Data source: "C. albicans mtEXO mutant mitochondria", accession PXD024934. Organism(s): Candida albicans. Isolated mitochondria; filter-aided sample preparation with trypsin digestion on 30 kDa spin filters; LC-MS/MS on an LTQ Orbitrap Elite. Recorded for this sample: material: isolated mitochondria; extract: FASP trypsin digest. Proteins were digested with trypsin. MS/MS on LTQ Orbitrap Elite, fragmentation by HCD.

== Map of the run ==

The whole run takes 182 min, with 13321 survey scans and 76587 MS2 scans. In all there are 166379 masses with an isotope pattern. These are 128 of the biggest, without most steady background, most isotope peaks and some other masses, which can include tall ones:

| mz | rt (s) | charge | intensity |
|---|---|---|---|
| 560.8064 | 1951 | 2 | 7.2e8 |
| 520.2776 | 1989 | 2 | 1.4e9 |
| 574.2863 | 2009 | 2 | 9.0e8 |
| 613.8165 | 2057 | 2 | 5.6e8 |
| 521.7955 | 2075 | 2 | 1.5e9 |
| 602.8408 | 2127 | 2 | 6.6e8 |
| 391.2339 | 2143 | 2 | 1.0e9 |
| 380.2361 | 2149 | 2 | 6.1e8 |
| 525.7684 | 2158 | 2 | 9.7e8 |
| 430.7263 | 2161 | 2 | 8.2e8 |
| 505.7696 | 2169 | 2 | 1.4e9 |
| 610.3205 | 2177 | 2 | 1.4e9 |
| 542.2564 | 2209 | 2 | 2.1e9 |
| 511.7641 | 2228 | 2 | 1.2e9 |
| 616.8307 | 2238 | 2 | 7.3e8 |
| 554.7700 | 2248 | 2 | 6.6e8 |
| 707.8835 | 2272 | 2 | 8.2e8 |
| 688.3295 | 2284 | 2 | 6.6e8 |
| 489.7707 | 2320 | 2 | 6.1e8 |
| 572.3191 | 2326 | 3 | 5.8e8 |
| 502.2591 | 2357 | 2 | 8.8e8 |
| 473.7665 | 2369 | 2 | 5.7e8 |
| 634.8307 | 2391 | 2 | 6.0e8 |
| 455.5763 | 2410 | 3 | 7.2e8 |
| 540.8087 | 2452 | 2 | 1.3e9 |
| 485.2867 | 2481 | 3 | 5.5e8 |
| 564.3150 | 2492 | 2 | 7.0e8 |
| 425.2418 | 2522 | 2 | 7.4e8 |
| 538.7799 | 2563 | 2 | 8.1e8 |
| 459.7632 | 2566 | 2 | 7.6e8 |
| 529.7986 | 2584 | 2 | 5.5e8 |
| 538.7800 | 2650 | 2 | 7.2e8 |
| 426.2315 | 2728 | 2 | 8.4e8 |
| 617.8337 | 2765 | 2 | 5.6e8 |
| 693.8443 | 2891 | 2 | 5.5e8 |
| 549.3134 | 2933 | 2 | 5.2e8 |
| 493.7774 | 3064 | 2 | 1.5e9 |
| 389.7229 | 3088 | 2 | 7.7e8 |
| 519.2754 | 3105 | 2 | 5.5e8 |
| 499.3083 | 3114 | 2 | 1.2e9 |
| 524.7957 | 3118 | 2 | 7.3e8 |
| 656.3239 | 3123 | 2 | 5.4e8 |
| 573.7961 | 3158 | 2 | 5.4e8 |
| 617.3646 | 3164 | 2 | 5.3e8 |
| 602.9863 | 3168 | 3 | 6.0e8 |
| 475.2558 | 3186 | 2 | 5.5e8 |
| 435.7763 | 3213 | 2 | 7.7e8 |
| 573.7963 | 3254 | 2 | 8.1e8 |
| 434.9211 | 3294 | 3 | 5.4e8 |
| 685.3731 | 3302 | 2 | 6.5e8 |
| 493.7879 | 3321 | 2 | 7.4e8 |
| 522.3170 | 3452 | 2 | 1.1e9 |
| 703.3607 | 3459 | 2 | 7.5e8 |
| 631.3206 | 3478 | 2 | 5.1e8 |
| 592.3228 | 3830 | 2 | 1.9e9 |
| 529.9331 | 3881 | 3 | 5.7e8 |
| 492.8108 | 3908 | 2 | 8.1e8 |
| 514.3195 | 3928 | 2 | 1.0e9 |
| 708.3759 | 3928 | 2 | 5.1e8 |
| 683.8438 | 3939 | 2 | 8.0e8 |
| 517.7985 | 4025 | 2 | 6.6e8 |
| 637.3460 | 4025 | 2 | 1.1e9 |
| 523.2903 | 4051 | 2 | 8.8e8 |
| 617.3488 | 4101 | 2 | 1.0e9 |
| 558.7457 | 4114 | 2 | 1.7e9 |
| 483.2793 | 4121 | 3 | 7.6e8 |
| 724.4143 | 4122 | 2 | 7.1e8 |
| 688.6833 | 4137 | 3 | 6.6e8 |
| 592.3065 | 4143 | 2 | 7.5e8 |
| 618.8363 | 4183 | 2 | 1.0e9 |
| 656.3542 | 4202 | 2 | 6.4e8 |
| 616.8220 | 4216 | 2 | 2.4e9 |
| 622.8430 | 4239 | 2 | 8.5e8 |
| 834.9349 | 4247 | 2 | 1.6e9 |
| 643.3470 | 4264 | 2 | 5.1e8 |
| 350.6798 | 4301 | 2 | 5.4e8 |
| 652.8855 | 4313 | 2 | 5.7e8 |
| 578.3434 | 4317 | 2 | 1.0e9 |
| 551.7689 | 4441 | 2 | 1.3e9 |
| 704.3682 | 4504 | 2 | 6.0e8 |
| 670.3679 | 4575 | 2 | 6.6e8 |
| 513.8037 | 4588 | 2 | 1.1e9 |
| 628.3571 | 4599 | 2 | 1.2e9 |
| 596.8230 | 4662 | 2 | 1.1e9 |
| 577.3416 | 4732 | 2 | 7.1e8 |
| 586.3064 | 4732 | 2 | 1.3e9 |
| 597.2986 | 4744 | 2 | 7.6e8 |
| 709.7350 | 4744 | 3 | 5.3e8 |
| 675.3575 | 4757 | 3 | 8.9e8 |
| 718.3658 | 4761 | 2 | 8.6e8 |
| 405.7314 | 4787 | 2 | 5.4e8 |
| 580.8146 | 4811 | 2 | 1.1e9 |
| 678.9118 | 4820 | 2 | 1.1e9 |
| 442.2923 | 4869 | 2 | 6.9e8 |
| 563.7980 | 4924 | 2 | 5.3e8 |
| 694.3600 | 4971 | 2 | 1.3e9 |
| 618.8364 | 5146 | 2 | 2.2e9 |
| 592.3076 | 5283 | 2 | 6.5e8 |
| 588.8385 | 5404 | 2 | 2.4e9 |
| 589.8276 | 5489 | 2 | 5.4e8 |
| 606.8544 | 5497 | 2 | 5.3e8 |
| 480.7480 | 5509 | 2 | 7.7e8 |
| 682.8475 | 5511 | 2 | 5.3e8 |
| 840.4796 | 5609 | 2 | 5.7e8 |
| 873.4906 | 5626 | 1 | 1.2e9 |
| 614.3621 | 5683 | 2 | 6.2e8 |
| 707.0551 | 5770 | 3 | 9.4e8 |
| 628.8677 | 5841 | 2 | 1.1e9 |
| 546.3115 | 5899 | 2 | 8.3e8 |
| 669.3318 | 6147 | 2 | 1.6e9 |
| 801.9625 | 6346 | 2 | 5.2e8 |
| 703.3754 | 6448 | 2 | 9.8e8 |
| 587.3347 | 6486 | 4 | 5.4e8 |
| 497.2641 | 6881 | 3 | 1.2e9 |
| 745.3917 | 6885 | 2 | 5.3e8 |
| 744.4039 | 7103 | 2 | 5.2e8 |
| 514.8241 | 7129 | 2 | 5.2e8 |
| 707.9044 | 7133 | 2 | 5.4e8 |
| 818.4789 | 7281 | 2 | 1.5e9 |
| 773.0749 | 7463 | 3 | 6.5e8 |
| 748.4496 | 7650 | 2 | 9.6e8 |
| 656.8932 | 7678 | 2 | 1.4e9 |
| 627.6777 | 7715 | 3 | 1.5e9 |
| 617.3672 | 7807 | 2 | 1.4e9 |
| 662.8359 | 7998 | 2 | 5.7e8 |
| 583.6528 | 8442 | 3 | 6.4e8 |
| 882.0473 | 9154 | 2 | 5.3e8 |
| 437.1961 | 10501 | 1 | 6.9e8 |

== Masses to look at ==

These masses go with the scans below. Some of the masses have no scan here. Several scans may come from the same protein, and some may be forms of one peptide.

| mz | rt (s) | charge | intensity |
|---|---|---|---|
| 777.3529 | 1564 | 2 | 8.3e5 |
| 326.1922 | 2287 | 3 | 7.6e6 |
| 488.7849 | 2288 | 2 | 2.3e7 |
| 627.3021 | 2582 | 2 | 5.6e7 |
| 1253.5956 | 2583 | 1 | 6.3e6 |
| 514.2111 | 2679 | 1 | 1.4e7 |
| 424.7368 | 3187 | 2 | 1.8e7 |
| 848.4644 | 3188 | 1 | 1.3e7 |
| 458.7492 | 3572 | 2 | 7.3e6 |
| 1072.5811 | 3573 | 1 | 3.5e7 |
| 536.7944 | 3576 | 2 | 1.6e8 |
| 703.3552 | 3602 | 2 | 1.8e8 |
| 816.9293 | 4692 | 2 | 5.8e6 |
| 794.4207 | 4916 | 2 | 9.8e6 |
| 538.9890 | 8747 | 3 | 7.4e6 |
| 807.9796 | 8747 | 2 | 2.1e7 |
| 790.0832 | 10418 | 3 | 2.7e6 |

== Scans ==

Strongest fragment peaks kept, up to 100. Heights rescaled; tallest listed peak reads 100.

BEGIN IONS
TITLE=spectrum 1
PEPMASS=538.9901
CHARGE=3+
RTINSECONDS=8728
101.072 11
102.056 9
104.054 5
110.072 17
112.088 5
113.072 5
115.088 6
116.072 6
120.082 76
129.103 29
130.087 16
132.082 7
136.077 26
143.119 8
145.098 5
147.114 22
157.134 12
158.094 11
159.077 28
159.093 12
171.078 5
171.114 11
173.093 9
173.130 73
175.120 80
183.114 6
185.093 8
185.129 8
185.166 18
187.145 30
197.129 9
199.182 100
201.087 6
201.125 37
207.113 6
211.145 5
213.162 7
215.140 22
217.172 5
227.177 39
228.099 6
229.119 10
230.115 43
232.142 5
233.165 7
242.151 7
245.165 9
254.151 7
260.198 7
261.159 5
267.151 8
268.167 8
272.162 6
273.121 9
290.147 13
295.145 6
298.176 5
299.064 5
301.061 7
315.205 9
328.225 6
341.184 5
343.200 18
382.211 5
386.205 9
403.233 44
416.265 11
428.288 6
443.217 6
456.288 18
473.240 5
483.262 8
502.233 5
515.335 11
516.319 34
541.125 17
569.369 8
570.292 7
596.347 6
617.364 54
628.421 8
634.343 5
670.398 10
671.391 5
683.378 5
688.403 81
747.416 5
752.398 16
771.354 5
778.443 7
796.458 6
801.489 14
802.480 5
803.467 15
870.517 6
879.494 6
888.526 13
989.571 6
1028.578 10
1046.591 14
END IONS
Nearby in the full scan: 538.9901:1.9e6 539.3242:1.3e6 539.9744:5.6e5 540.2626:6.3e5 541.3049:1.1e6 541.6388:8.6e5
Fragment matches: 175.12 y1, 290.15 y2, 403.23 y3, 516.32 y4, 617.36 y5, 688.40 y6, 801.49 y7, 888.53 y8, 989.57 y9, 1046.59 y10, 227.18 b2, 328.23 b3, 456.29 b5, 569.37 b6, 158.09 y1-NH3, 273.12 y2-NH3, 386.21 y3-NH3, 670.40 y6-H2O, 870.52 y8-H2O, 1028.58 y10-H2O, 796.46 b9-H2O, 199.18 a2, 428.29 a5, 230.12 int TGA, 242.15 int GAL, 254.15 int ITG-H2O, 272.16 int ITG, 343.20 int ITGA, 112.09 imm(R-NH3)
What it could be:
* IITGALGTSIATILDR: 0.99
From: Uncharacterized protein (CAALFM_C102650WA, A0A1D8PCU5)

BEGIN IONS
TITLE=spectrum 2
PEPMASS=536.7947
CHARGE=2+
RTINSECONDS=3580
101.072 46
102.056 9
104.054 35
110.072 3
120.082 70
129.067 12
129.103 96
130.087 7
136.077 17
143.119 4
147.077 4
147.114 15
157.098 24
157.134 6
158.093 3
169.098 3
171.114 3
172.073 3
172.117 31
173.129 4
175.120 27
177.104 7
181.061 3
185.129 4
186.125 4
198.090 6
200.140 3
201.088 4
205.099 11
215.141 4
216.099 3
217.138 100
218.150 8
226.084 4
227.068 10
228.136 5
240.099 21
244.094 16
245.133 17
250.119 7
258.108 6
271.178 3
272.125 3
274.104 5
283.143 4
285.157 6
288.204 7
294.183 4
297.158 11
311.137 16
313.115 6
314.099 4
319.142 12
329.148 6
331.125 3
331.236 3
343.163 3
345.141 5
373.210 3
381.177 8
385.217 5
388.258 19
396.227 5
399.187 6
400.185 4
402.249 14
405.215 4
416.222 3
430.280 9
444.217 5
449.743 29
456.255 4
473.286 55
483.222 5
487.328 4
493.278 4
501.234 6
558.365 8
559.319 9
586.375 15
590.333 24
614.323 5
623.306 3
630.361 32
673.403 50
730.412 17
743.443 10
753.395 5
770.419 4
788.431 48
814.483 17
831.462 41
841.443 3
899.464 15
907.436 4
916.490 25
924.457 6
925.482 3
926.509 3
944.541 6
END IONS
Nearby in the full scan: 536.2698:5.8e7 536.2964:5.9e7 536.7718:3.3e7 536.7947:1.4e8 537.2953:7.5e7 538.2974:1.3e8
Fragment matches: 175.12 y1, 288.20 y2, 402.25 y3, 473.29 y4, 586.38 y5, 673.40 y6, 788.43 y7, 916.49 y8, 157.10 b2, 285.16 b3, 400.19 b4, 158.09 y1-NH3, 271.18 y2-NH3, 456.26 y4-NH3, 770.42 y7-H2O, 899.46 y8-NH3, 449.74 y8-H2O++, 129.10 a2, 313.12 int QDS-H2O, 331.13 int QDS, 343.16 int VQD, 101.07 imm(Q)
What it could be:
* GVQDSIANIR: 0.99
From: Uncharacterized protein (CAALFM_C102650WA, A0A1D8PCU5)
Probable second peptide in the scan: FGNYPAQFK [z=2] - 147.11 y1, 205.10 b2, 294.18 y2, 319.14 b3, 493.28 y4, 590.33 y5, 753.40 y6, 924.46 y8

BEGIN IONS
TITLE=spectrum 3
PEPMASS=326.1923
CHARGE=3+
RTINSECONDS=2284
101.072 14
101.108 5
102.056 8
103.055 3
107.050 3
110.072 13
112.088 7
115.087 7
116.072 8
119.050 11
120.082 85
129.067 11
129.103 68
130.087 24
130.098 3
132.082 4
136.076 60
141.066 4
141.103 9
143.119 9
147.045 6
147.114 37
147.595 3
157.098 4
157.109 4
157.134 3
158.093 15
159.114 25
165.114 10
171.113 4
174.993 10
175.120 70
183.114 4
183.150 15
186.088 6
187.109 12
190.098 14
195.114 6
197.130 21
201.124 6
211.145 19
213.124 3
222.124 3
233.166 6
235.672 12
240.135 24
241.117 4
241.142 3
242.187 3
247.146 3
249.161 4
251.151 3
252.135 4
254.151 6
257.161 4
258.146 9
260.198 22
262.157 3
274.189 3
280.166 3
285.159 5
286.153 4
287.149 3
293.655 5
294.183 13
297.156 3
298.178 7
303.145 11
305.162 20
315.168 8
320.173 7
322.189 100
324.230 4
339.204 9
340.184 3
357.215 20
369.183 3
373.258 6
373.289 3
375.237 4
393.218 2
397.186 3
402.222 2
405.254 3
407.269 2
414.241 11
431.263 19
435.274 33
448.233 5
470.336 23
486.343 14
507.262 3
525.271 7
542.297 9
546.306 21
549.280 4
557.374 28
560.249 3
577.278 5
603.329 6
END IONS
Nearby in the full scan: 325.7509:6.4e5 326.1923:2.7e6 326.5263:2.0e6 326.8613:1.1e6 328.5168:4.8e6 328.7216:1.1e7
Fragment matches: 175.12 y1, 322.19 y2, 435.27 y3, 258.15 b2, 357.22 b3, 414.24 b4, 542.30 b5, 157.11 y1-H2O, 158.09 y1-NH3, 305.16 y2-NH3, 546.31 y4-NH3, 603.33 y5-NH3, 240.14 b2-H2O, 241.12 b2-NH3, 339.20 b3-H2O, 525.27 b5-NH3, 393.22 b7-NH3++, 101.11 a1, 285.16 int VGQ, 101.07 imm(Q), 102.06 imm(E), 112.09 imm(R-NH3), 120.08 imm(F)
What it could be:
* KEVGQIFR: 0.99
From: Uncharacterized protein (CAALFM_C102650WA, A0A1D8PCU5)

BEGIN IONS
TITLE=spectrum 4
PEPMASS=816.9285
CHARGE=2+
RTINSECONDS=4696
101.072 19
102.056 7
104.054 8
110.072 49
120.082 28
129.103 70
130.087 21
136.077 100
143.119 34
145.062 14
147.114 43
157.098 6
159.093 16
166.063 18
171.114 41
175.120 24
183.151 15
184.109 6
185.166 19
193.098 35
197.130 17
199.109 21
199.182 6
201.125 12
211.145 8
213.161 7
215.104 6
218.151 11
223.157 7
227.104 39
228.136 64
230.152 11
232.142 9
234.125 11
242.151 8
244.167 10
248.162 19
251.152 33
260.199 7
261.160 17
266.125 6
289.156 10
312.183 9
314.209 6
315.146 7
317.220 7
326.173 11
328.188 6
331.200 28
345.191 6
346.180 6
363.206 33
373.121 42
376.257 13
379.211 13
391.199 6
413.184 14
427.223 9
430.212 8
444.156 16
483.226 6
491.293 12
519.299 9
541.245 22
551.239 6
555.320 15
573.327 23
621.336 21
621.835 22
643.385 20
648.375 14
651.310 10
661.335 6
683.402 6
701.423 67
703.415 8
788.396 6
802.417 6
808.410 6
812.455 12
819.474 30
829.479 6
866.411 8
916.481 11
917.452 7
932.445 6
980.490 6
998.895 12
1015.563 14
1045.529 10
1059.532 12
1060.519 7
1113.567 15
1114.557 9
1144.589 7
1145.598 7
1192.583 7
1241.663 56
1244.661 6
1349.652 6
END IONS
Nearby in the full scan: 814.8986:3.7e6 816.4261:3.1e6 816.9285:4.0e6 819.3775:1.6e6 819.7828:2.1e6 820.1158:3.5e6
Fragment matches: 147.11 y1, 376.26 y3, 701.42 y6, 829.48 y7, 1015.56 y8, 1241.66 y10, 621.34 y10++, 171.11 b2, 228.14 b3, 391.20 b4, 129.10 y1-H2O, 130.09 y1-NH3, 812.46 y7-NH3, 143.12 a2, 363.21 a4, 326.17 int PID, 413.18 int PEW, 427.22 int PIDT, 541.25 int PEWQ, 555.32 int PIDTK, 101.07 imm(Q), 102.06 imm(E), 136.08 imm(Y), 159.09 imm(W), 621.84 y10++ isotope
What it could be:
* GLGYPEWQPIDTKK isolated at M+1: 0.95
From: Uncharacterized protein (CAALFM_C102650WA, A0A1D8PCU5)

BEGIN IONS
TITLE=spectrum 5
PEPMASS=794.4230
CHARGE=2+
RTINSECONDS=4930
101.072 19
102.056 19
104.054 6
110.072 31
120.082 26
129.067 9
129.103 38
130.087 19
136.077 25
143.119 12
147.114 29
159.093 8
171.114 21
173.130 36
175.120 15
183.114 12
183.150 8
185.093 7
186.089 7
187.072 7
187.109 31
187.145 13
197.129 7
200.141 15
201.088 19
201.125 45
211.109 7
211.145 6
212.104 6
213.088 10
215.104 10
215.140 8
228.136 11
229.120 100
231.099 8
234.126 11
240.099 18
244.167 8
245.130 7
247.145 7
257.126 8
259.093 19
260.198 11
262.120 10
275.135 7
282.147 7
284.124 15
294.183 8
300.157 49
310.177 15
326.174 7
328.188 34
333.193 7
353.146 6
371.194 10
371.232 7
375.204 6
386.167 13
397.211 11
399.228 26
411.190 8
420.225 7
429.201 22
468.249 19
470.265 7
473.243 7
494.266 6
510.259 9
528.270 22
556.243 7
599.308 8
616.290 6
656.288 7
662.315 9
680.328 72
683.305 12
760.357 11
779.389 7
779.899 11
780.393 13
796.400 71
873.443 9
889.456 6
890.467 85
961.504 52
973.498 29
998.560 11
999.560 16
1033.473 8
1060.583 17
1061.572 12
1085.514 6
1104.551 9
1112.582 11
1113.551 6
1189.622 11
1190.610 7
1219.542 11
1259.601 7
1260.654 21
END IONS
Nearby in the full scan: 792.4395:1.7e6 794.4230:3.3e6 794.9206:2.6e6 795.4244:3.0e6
Fragment matches: 147.11 y1, 310.18 y2, 397.21 y3, 468.25 y4, 680.33 y6, 890.47 y8, 961.50 y9, 1060.58 y10, 1189.62 y11, 1260.65 y12, 229.12 b2, 328.19 b3, 399.23 b4, 528.27 b5, 129.10 y1-H2O, 130.09 y1-NH3, 662.32 y6-H2O, 873.44 y8-NH3, 211.11 b2-H2O, 510.26 b5-H2O, 201.13 a2, 371.23 a4, 282.15 int EVA-H2O, 284.12 int PDA, 300.16 int EVA, 326.17 int LPD, 371.19 int AEVA, 429.20 int EVAE, 494.27 int PLPDA, 102.06 imm(E), 136.08 imm(Y)
What it could be:
* VEVAEVAPLPDASYK: 0.99
From: Uncharacterized protein (CAALFM_C102650WA, A0A1D8PCU5)

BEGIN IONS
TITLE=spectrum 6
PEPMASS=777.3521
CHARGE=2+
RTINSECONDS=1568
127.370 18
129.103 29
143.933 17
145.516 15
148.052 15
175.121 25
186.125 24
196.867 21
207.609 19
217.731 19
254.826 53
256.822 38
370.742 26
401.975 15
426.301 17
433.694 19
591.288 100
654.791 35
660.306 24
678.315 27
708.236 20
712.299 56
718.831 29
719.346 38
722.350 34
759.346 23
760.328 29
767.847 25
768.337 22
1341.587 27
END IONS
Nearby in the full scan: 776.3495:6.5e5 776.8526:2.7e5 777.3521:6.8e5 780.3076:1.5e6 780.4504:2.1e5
Fragment matches: nothing assigned
What it could be: no confident match

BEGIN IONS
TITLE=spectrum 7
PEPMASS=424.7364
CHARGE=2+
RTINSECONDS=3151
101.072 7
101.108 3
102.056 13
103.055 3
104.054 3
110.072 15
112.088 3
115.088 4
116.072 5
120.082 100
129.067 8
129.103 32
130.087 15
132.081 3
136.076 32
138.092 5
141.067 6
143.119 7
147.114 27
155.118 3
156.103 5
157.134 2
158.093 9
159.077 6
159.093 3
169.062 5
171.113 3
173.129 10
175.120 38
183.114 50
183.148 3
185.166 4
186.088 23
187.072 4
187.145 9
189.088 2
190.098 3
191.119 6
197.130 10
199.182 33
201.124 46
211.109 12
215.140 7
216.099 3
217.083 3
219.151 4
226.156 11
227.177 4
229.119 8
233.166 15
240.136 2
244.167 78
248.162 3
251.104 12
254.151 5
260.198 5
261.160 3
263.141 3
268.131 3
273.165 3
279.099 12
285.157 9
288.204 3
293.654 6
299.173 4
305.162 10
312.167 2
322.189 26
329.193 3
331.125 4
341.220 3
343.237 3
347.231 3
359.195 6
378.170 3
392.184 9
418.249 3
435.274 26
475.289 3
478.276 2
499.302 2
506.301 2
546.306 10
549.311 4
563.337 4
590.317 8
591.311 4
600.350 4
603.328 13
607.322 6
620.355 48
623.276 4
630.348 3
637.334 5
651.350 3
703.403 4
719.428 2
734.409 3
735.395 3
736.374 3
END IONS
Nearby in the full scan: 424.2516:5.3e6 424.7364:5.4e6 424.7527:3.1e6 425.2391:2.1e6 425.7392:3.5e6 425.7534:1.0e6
Against scan 3, the neutral mass is about 128.10 Da lighter. Shared peaks include that scan's y1, y2 and y3. Shifted by that mass: scan 3's b3 to 229.12 (b2 here).
Fragment matches: 175.12 y1, 322.19 y2, 435.27 y3, 563.34 y4, 620.36 y5, 719.43 y6, 229.12 b2, 158.09 y1-NH3, 305.16 y2-NH3, 418.25 y3-NH3, 546.31 y4-NH3, 603.33 y5-NH3, 211.11 b2-H2O, 268.13 b3-H2O, 102.06 a1, 201.12 a2, 285.16 int VGQ, 299.17 int GQI, 101.07 imm(Q), 112.09 imm(R-NH3), 120.08 imm(F)
What it could be:
* EVGQIFR: 0.99
From: Uncharacterized protein (CAALFM_C102650WA, A0A1D8PCU5)

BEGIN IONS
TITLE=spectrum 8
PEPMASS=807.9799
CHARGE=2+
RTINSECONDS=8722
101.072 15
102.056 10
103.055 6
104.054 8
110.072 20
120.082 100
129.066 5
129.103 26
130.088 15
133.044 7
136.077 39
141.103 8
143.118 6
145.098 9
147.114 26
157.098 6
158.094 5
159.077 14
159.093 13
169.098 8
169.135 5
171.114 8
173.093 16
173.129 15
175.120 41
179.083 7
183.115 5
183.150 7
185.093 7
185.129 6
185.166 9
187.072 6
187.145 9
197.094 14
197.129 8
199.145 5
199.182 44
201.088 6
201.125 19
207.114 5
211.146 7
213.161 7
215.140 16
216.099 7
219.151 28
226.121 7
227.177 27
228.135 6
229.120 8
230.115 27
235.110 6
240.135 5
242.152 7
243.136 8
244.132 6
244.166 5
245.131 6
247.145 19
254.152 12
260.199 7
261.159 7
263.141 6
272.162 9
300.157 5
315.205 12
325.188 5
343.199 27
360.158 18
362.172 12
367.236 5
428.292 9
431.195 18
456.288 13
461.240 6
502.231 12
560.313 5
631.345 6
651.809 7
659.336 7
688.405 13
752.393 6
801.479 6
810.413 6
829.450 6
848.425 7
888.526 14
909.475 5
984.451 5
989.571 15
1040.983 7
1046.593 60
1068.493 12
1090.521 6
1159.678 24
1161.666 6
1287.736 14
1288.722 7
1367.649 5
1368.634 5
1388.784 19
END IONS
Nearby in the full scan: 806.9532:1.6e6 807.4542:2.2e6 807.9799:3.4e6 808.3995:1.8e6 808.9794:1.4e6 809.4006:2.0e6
The same neutral mass as scan 1, at another charge and at about the same time. Recurring here: scan 1's b2, b5, y1, y6, y8, y9 and y10.
Fragment matches: 175.12 y1, 688.41 y6, 888.53 y8, 989.57 y9, 1046.59 y10, 1159.68 y11, 1287.74 y13, 1388.78 y14, 227.18 b2, 456.29 b5, 158.09 y1-NH3, 367.24 b4-H2O, 199.18 a2, 428.29 a5, 230.12 int TGA, 242.15 int GAL, 254.15 int ITG-H2O, 272.16 int ITG, 343.20 int ITGA
What it could be:
* IITGALGTSIATILDR: 0.99
From: Uncharacterized protein (CAALFM_C102650WA, A0A1D8PCU5)

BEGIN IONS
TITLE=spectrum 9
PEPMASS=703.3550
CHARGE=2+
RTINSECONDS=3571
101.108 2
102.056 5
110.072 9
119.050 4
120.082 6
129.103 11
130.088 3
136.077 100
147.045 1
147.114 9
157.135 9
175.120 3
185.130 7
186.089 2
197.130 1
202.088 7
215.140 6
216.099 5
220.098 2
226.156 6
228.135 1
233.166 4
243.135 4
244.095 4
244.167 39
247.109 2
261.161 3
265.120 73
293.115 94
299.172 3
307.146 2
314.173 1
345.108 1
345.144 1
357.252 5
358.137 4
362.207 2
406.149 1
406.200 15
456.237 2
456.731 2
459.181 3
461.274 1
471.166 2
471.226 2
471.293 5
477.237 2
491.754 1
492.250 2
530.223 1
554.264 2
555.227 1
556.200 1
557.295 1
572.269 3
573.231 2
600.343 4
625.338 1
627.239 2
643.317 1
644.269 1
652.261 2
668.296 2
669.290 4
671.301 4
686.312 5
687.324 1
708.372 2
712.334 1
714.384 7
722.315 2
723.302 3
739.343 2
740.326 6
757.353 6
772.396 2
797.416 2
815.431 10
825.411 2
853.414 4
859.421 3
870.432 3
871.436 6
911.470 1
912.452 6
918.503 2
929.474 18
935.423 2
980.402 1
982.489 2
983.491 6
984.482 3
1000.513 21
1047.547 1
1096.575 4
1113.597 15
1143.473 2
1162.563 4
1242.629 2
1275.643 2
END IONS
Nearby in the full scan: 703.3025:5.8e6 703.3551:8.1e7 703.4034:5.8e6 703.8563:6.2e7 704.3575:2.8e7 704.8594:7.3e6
Fragment matches: 147.11 y1, 244.17 y2, 357.25 y3, 471.29 y4, 600.34 y5, 714.38 y6, 815.43 y7, 929.47 y8, 1000.51 y9, 1113.60 y10, 1242.63 y11, 293.12 b2, 406.20 b3, 477.24 b4, 935.42 b8, 129.10 y1-H2O, 130.09 y1-NH3, 226.16 y2-H2O, 797.42 y7-H2O, 911.47 y8-H2O, 912.45 y8-NH3, 456.24 y8-H2O++, 456.73 y8-NH3++, 983.49 y9-NH3, 491.75 y9-H2O++, 492.25 y9-NH3++, 1096.58 y10-NH3, 265.12 a2, 157.14 int LA-CO, 185.13 int LA, 186.09 int AN, 215.14 int EL-CO, 216.10 int NT, 228.14 int NL, 243.14 int EL, 244.10 int NE, 299.17 int LAN, 314.17 int ELA, 345.14 int TNE, 358.14 int NEN, 471.23 int NENL, 101.11 imm(K), 102.06 imm(E), 136.08 imm(Y)
What it could be:
* YELANTNENLPK: 0.99
From: Uncharacterized protein (CAALFM_C102650WA, A0A1D8PCU5)

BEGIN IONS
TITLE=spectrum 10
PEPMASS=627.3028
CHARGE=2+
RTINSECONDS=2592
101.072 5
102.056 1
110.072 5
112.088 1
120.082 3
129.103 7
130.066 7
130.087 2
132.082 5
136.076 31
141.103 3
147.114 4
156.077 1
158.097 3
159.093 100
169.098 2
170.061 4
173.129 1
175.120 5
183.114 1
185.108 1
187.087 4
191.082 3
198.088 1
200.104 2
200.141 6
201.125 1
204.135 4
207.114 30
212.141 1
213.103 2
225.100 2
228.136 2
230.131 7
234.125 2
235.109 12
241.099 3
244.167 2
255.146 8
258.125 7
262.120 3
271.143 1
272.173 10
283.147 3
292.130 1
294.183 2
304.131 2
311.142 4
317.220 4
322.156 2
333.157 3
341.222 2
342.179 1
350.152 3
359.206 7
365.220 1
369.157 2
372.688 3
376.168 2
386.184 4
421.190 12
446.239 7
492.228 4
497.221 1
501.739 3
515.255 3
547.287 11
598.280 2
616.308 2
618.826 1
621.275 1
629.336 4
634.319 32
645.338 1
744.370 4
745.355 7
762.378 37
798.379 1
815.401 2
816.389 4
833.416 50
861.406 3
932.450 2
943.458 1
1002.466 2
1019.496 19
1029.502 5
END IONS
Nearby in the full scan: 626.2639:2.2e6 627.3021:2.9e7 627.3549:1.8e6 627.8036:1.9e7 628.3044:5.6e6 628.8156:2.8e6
Fragment matches: 175.12 y1, 272.17 y2, 359.21 y3, 446.24 y4, 547.29 y5, 634.32 y6, 762.38 y7, 833.42 y8, 1019.50 y9, 235.11 b2, 421.19 b3, 492.23 b4, 255.15 y2-NH3, 342.18 y3-NH3, 616.31 y6-H2O, 744.37 y7-H2O, 745.36 y7-NH3, 372.69 y7-H2O++, 815.40 y8-H2O, 816.39 y8-NH3, 1002.47 y9-NH3, 501.74 y9-NH3++, 207.11 a2, 200.10 int AQ, 230.13 int WA-CO, 258.13 int WA, 322.16 int YW-CO, 350.15 int YW, 386.18 int WAQ, 101.07 imm(Q), 112.09 imm(R-NH3), 136.08 imm(Y), 159.09 imm(W)
What it could be:
* AYWAQSTSSPR: 0.99
From: Uncharacterized protein (CAALFM_C102650WA, A0A1D8PCU5)

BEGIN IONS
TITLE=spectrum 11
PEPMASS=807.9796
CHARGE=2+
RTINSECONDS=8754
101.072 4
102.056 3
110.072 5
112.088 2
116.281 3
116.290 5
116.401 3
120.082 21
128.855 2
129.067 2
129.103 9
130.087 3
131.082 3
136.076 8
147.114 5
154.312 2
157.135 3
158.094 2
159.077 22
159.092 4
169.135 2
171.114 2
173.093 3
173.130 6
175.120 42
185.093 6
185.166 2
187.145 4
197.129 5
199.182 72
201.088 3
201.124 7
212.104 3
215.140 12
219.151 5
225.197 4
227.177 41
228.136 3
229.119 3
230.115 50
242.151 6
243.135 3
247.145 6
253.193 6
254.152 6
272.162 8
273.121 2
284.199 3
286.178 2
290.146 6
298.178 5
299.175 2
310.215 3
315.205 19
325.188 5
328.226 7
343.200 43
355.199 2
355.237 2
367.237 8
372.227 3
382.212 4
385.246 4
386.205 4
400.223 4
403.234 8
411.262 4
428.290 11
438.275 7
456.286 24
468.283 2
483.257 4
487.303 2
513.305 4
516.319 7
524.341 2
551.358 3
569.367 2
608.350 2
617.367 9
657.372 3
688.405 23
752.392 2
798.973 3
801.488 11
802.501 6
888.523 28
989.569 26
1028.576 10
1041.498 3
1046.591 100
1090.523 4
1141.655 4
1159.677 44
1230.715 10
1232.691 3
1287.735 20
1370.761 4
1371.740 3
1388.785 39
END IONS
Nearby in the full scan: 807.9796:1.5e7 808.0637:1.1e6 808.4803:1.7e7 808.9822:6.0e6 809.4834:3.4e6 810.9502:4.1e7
The same precursor as scan 8. The peaks in common include scan 8's y1, y6, y8, y9, y10, y11, y13 and y14.
Fragment matches: 175.12 y1, 290.15 y2, 403.23 y3, 516.32 y4, 617.37 y5, 688.41 y6, 801.49 y7, 888.52 y8, 989.57 y9, 1046.59 y10, 1159.68 y11, 1230.72 y12, 1287.74 y13, 1388.79 y14, 227.18 b2, 328.23 b3, 385.25 b4, 456.29 b5, 569.37 b6, 158.09 y1-NH3, 273.12 y2-NH3, 386.21 y3-NH3, 1028.58 y10-H2O, 1141.66 y11-H2O, 1370.76 y14-H2O, 310.22 b3-H2O, 367.24 b4-H2O, 438.28 b5-H2O, 551.36 b6-H2O, 199.18 a2, 428.29 a5, 798.97 precursor-H2O++, 101.07 int GA-CO, 129.07 int GA, 131.08 int TG-CO, 159.08 int TG, 171.11 int LG, 173.09 int AT, 173.13 int SI-CO, 187.15 int IT-CO, 197.13 int IT-H2O, 201.12 int SI, 212.10 int TGA-H2O, 215.14 int IT, 229.12 int LD, 230.12 int TGA, 242.15 int GAL, 254.15 int ITG-H2O, 272.16 int ITG, 286.18 int IAT, 299.18 int GALG, 343.20 int ITGA, 112.09 imm(R-NH3)
What it could be:
* IITGALGTSIATILDR: 0.99
From: Uncharacterized protein (CAALFM_C102650WA, A0A1D8PCU5)

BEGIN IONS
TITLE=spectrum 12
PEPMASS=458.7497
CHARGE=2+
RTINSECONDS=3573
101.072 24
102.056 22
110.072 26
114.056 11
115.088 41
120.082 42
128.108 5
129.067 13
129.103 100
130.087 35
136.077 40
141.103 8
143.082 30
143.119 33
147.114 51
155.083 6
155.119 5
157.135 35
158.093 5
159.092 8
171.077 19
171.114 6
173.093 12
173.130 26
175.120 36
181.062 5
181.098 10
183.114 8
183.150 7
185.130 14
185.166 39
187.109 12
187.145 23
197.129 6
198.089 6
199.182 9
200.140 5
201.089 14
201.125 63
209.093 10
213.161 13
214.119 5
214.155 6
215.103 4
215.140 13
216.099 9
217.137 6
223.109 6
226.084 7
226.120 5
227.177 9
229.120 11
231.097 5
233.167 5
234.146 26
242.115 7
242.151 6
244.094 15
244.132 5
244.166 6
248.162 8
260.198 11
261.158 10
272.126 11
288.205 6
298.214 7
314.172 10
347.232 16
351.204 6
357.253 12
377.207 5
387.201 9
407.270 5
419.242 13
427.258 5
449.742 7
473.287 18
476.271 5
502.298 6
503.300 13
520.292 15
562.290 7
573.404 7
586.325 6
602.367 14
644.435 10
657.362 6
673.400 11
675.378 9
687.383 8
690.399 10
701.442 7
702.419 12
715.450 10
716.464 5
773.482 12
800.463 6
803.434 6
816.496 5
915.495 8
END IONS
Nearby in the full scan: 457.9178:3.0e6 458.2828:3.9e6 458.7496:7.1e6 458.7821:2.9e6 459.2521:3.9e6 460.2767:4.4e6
Fragment matches: 175.12 y1, 288.21 y2, 473.29 y4, 673.40 y6, 244.09 b2, 158.09 y1-NH3, 226.08 b2-H2O, 101.07 a1, 216.10 a2, 449.74 precursor-H2O++
What it could be:
* QDSIANIR: 0.50
* EPGITPFR: 0.15
From: Uncharacterized protein (CAALFM_C102650WA, A0A1D8PCU5), if the peptide is right

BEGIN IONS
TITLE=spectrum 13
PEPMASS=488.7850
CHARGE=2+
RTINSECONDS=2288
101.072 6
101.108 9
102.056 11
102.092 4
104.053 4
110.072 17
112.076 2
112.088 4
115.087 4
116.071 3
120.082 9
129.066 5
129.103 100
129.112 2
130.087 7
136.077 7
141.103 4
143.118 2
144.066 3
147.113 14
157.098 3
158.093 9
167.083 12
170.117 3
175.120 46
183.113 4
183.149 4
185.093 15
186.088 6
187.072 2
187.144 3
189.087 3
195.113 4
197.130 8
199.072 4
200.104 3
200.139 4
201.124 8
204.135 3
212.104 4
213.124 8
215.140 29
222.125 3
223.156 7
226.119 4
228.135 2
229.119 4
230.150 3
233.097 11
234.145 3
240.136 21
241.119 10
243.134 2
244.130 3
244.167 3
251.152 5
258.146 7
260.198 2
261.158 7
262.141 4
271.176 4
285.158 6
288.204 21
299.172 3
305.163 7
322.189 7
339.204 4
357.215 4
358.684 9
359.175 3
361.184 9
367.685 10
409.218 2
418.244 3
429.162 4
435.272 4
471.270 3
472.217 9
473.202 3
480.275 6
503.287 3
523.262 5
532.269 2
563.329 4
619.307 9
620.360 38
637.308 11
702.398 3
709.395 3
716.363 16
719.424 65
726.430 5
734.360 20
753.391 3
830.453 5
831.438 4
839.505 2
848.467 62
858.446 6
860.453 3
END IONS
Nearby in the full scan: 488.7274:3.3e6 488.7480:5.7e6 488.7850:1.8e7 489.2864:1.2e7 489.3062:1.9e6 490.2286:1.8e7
The same neutral mass as scan 3, in a different charge state and at about the same time. Recurring here: scan 3's b2, b3, y1, y2 and y3.
Fragment matches: 175.12 y1, 322.19 y2, 435.27 y3, 563.33 y4, 620.36 y5, 719.42 y6, 848.47 y7, 258.15 b2, 357.22 b3, 158.09 y1-NH3, 305.16 y2-NH3, 418.24 y3-NH3, 702.40 y6-NH3, 830.45 y7-H2O, 831.44 y7-NH3, 240.14 b2-H2O, 241.12 b2-NH3, 339.20 b3-H2O, 101.11 a1, 230.15 a2, 480.28 precursor-NH3++, 285.16 int VGQ, 299.17 int GQI, 101.07 imm(Q), 102.06 imm(E), 112.09 imm(R-NH3), 120.08 imm(F)
What it could be:
* KEVGQIFR: 0.99
From: Uncharacterized protein (CAALFM_C102650WA, A0A1D8PCU5)

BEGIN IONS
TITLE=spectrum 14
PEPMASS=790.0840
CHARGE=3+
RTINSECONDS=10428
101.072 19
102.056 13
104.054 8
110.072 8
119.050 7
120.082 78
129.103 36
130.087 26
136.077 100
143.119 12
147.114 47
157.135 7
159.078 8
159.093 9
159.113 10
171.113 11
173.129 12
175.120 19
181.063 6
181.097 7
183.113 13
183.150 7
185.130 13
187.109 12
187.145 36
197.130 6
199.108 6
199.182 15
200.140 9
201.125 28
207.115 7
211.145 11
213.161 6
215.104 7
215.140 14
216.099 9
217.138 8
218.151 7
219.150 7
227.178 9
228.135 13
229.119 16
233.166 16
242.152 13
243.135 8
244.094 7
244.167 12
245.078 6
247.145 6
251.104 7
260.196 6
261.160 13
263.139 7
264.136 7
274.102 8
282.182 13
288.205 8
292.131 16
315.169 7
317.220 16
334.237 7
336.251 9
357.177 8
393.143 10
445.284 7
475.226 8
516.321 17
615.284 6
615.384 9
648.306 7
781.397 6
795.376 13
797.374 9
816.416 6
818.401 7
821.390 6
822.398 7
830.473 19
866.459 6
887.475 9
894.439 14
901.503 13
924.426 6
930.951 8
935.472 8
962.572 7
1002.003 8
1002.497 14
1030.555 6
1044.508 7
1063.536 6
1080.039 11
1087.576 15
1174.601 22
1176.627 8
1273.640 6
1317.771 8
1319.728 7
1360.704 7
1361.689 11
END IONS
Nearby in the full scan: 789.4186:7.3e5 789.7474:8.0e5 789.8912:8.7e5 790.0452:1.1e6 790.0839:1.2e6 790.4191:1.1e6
Fragment matches: nothing assigned
What it could be: not identified
Seems to contain ions of: YQDAGLFVISVSGEASQVAQGIK [z=3] - 147.11 y1, 260.20 y2, 292.13 b2, 317.22 y3, 615.38 y6, 830.47 y8, 894.44 b8, 1030.56 y10, 1087.58 y11, 1174.60 y12, 1360.70 y14

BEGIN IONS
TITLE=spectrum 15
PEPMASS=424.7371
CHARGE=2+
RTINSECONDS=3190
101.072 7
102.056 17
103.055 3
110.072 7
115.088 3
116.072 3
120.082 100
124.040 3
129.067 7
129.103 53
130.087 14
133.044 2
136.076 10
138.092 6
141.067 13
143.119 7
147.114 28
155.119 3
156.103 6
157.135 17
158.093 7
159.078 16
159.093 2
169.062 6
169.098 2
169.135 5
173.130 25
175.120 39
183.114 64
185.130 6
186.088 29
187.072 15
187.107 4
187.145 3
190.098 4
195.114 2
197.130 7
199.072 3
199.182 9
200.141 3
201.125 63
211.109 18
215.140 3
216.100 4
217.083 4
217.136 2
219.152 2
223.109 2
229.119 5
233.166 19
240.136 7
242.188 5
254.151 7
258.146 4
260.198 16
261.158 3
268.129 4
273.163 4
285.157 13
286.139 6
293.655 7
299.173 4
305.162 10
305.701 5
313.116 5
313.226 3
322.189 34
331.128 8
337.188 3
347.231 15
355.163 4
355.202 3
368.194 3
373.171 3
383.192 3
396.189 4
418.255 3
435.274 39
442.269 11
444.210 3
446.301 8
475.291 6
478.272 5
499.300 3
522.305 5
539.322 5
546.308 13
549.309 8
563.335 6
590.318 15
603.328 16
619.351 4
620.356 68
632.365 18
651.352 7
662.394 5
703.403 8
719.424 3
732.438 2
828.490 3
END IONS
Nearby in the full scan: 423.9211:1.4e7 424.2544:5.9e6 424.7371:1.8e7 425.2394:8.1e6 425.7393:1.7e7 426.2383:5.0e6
The same precursor as scan 7. The peaks in common include scan 7's b2, y1, y2, y3, y4, y5 and y6.
Fragment matches: 175.12 y1, 322.19 y2, 435.27 y3, 563.34 y4, 620.36 y5, 719.42 y6, 229.12 b2, 286.14 b3, 158.09 y1-NH3, 305.16 y2-NH3, 546.31 y4-NH3, 603.33 y5-NH3, 211.11 b2-H2O, 268.13 b3-H2O, 396.19 b4-H2O, 102.06 a1, 201.13 a2, 258.15 a3, 186.09 int GQ, 285.16 int VGQ, 299.17 int GQI, 101.07 imm(Q), 120.08 imm(F)
What it could be:
* EVGQIFR: 0.99
From: Uncharacterized protein (CAALFM_C102650WA, A0A1D8PCU5)
Probable second peptide in the scan: ALKEPVGEVSLK [z=3] - 147.11 y1, 185.13 b2, 260.20 y2, 313.23 b3, 347.23 y3, 442.27 b4, 446.30 y4, 539.32 b5, 632.37 y6, 828.49 y8

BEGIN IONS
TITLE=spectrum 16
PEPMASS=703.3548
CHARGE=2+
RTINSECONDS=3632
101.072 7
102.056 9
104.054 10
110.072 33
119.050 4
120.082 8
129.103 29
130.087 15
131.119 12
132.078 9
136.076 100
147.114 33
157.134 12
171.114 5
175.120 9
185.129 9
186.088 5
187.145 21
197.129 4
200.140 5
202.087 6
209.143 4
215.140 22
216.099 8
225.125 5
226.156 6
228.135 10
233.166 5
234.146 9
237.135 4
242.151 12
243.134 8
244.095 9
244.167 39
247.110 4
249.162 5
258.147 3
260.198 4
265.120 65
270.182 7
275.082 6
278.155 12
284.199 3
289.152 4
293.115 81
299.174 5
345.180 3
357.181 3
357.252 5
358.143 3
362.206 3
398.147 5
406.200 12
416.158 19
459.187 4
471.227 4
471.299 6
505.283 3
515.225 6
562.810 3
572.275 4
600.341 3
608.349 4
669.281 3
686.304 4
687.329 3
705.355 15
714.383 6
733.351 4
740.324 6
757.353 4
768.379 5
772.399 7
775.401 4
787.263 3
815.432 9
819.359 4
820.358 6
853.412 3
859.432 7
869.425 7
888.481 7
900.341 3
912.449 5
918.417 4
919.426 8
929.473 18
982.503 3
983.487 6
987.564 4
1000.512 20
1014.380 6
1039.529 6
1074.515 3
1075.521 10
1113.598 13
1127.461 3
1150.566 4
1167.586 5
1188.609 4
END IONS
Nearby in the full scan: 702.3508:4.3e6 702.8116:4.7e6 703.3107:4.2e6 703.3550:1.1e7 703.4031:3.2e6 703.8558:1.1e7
Same precursor as scan 9. The peaks in common include scan 9's y3, y4, y5, y6, y7, y8, y9 and y10.
Fragment matches: 147.11 y1, 244.17 y2, 357.25 y3, 471.30 y4, 600.34 y5, 714.38 y6, 815.43 y7, 929.47 y8, 1000.51 y9, 1113.60 y10, 293.12 b2, 406.20 b3, 129.10 y1-H2O, 130.09 y1-NH3, 226.16 y2-H2O, 912.45 y8-NH3, 982.50 y9-H2O, 983.49 y9-NH3, 265.12 a2, 157.13 int LA-CO, 185.13 int LA, 186.09 int AN, 200.14 int NL-CO, 215.14 int EL-CO, 216.10 int NT, 225.13 int EL-H2O, 228.14 int NL, 243.13 int EL, 244.10 int NE, 299.17 int LAN, 357.18 int ENL, 459.19 int NTNE, 102.06 imm(E), 136.08 imm(Y)
What it could be:
* YELANTNENLPK: 0.99
From: Uncharacterized protein (CAALFM_C102650WA, A0A1D8PCU5)
Probable second peptide in the scan: DYHVLANNLESK [z=2] - 234.15 y2, 416.16 b3, 515.23 b4, 775.40 y7, 888.48 y8

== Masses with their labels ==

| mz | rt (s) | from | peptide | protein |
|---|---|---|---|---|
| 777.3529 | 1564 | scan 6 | unassigned | - |
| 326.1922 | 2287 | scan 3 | KEVGQIFR | Uncharacterized protein (A0A1D8PCU5) |
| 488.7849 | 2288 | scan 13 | KEVGQIFR | Uncharacterized protein (A0A1D8PCU5) |
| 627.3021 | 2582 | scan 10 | AYWAQSTSSPR | Uncharacterized protein (A0A1D8PCU5) |
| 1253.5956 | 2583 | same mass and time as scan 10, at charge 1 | AYWAQSTSSPR | Uncharacterized protein (A0A1D8PCU5) |
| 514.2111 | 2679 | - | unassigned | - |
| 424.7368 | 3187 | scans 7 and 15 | EVGQIFR | Uncharacterized protein (A0A1D8PCU5) |
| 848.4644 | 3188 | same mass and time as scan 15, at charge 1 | EVGQIFR | Uncharacterized protein (A0A1D8PCU5) |
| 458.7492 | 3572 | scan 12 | QDSIANIR (only a guess) | Uncharacterized protein (A0A1D8PCU5), if the peptide is right |
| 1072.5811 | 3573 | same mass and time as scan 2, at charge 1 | GVQDSIANIR | Uncharacterized protein (A0A1D8PCU5) |
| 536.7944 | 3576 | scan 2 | GVQDSIANIR | Uncharacterized protein (A0A1D8PCU5) |
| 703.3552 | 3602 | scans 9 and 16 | YELANTNENLPK | Uncharacterized protein (A0A1D8PCU5) |
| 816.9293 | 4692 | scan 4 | GLGYPEWQPIDTKK isolated at M+1 | Uncharacterized protein (A0A1D8PCU5) |
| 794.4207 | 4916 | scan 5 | VEVAEVAPLPDASYK | Uncharacterized protein (A0A1D8PCU5) |
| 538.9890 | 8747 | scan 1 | IITGALGTSIATILDR | Uncharacterized protein (A0A1D8PCU5) |
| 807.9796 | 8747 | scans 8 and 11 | IITGALGTSIATILDR | Uncharacterized protein (A0A1D8PCU5) |
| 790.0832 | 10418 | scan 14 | unassigned | - |

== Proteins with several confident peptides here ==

- Scans 1, 2, 3, 4, 5, 7, 8, 9, 10, 11, 13, 15 and 16: 8 peptides of Uncharacterized protein (CAALFM_C102650WA, A0A1D8PCU5). These scans cover residues 5-19, 30-50, 88-97, 130-156 and 161-172 of its 200 residues. Scan 12 may belong here too.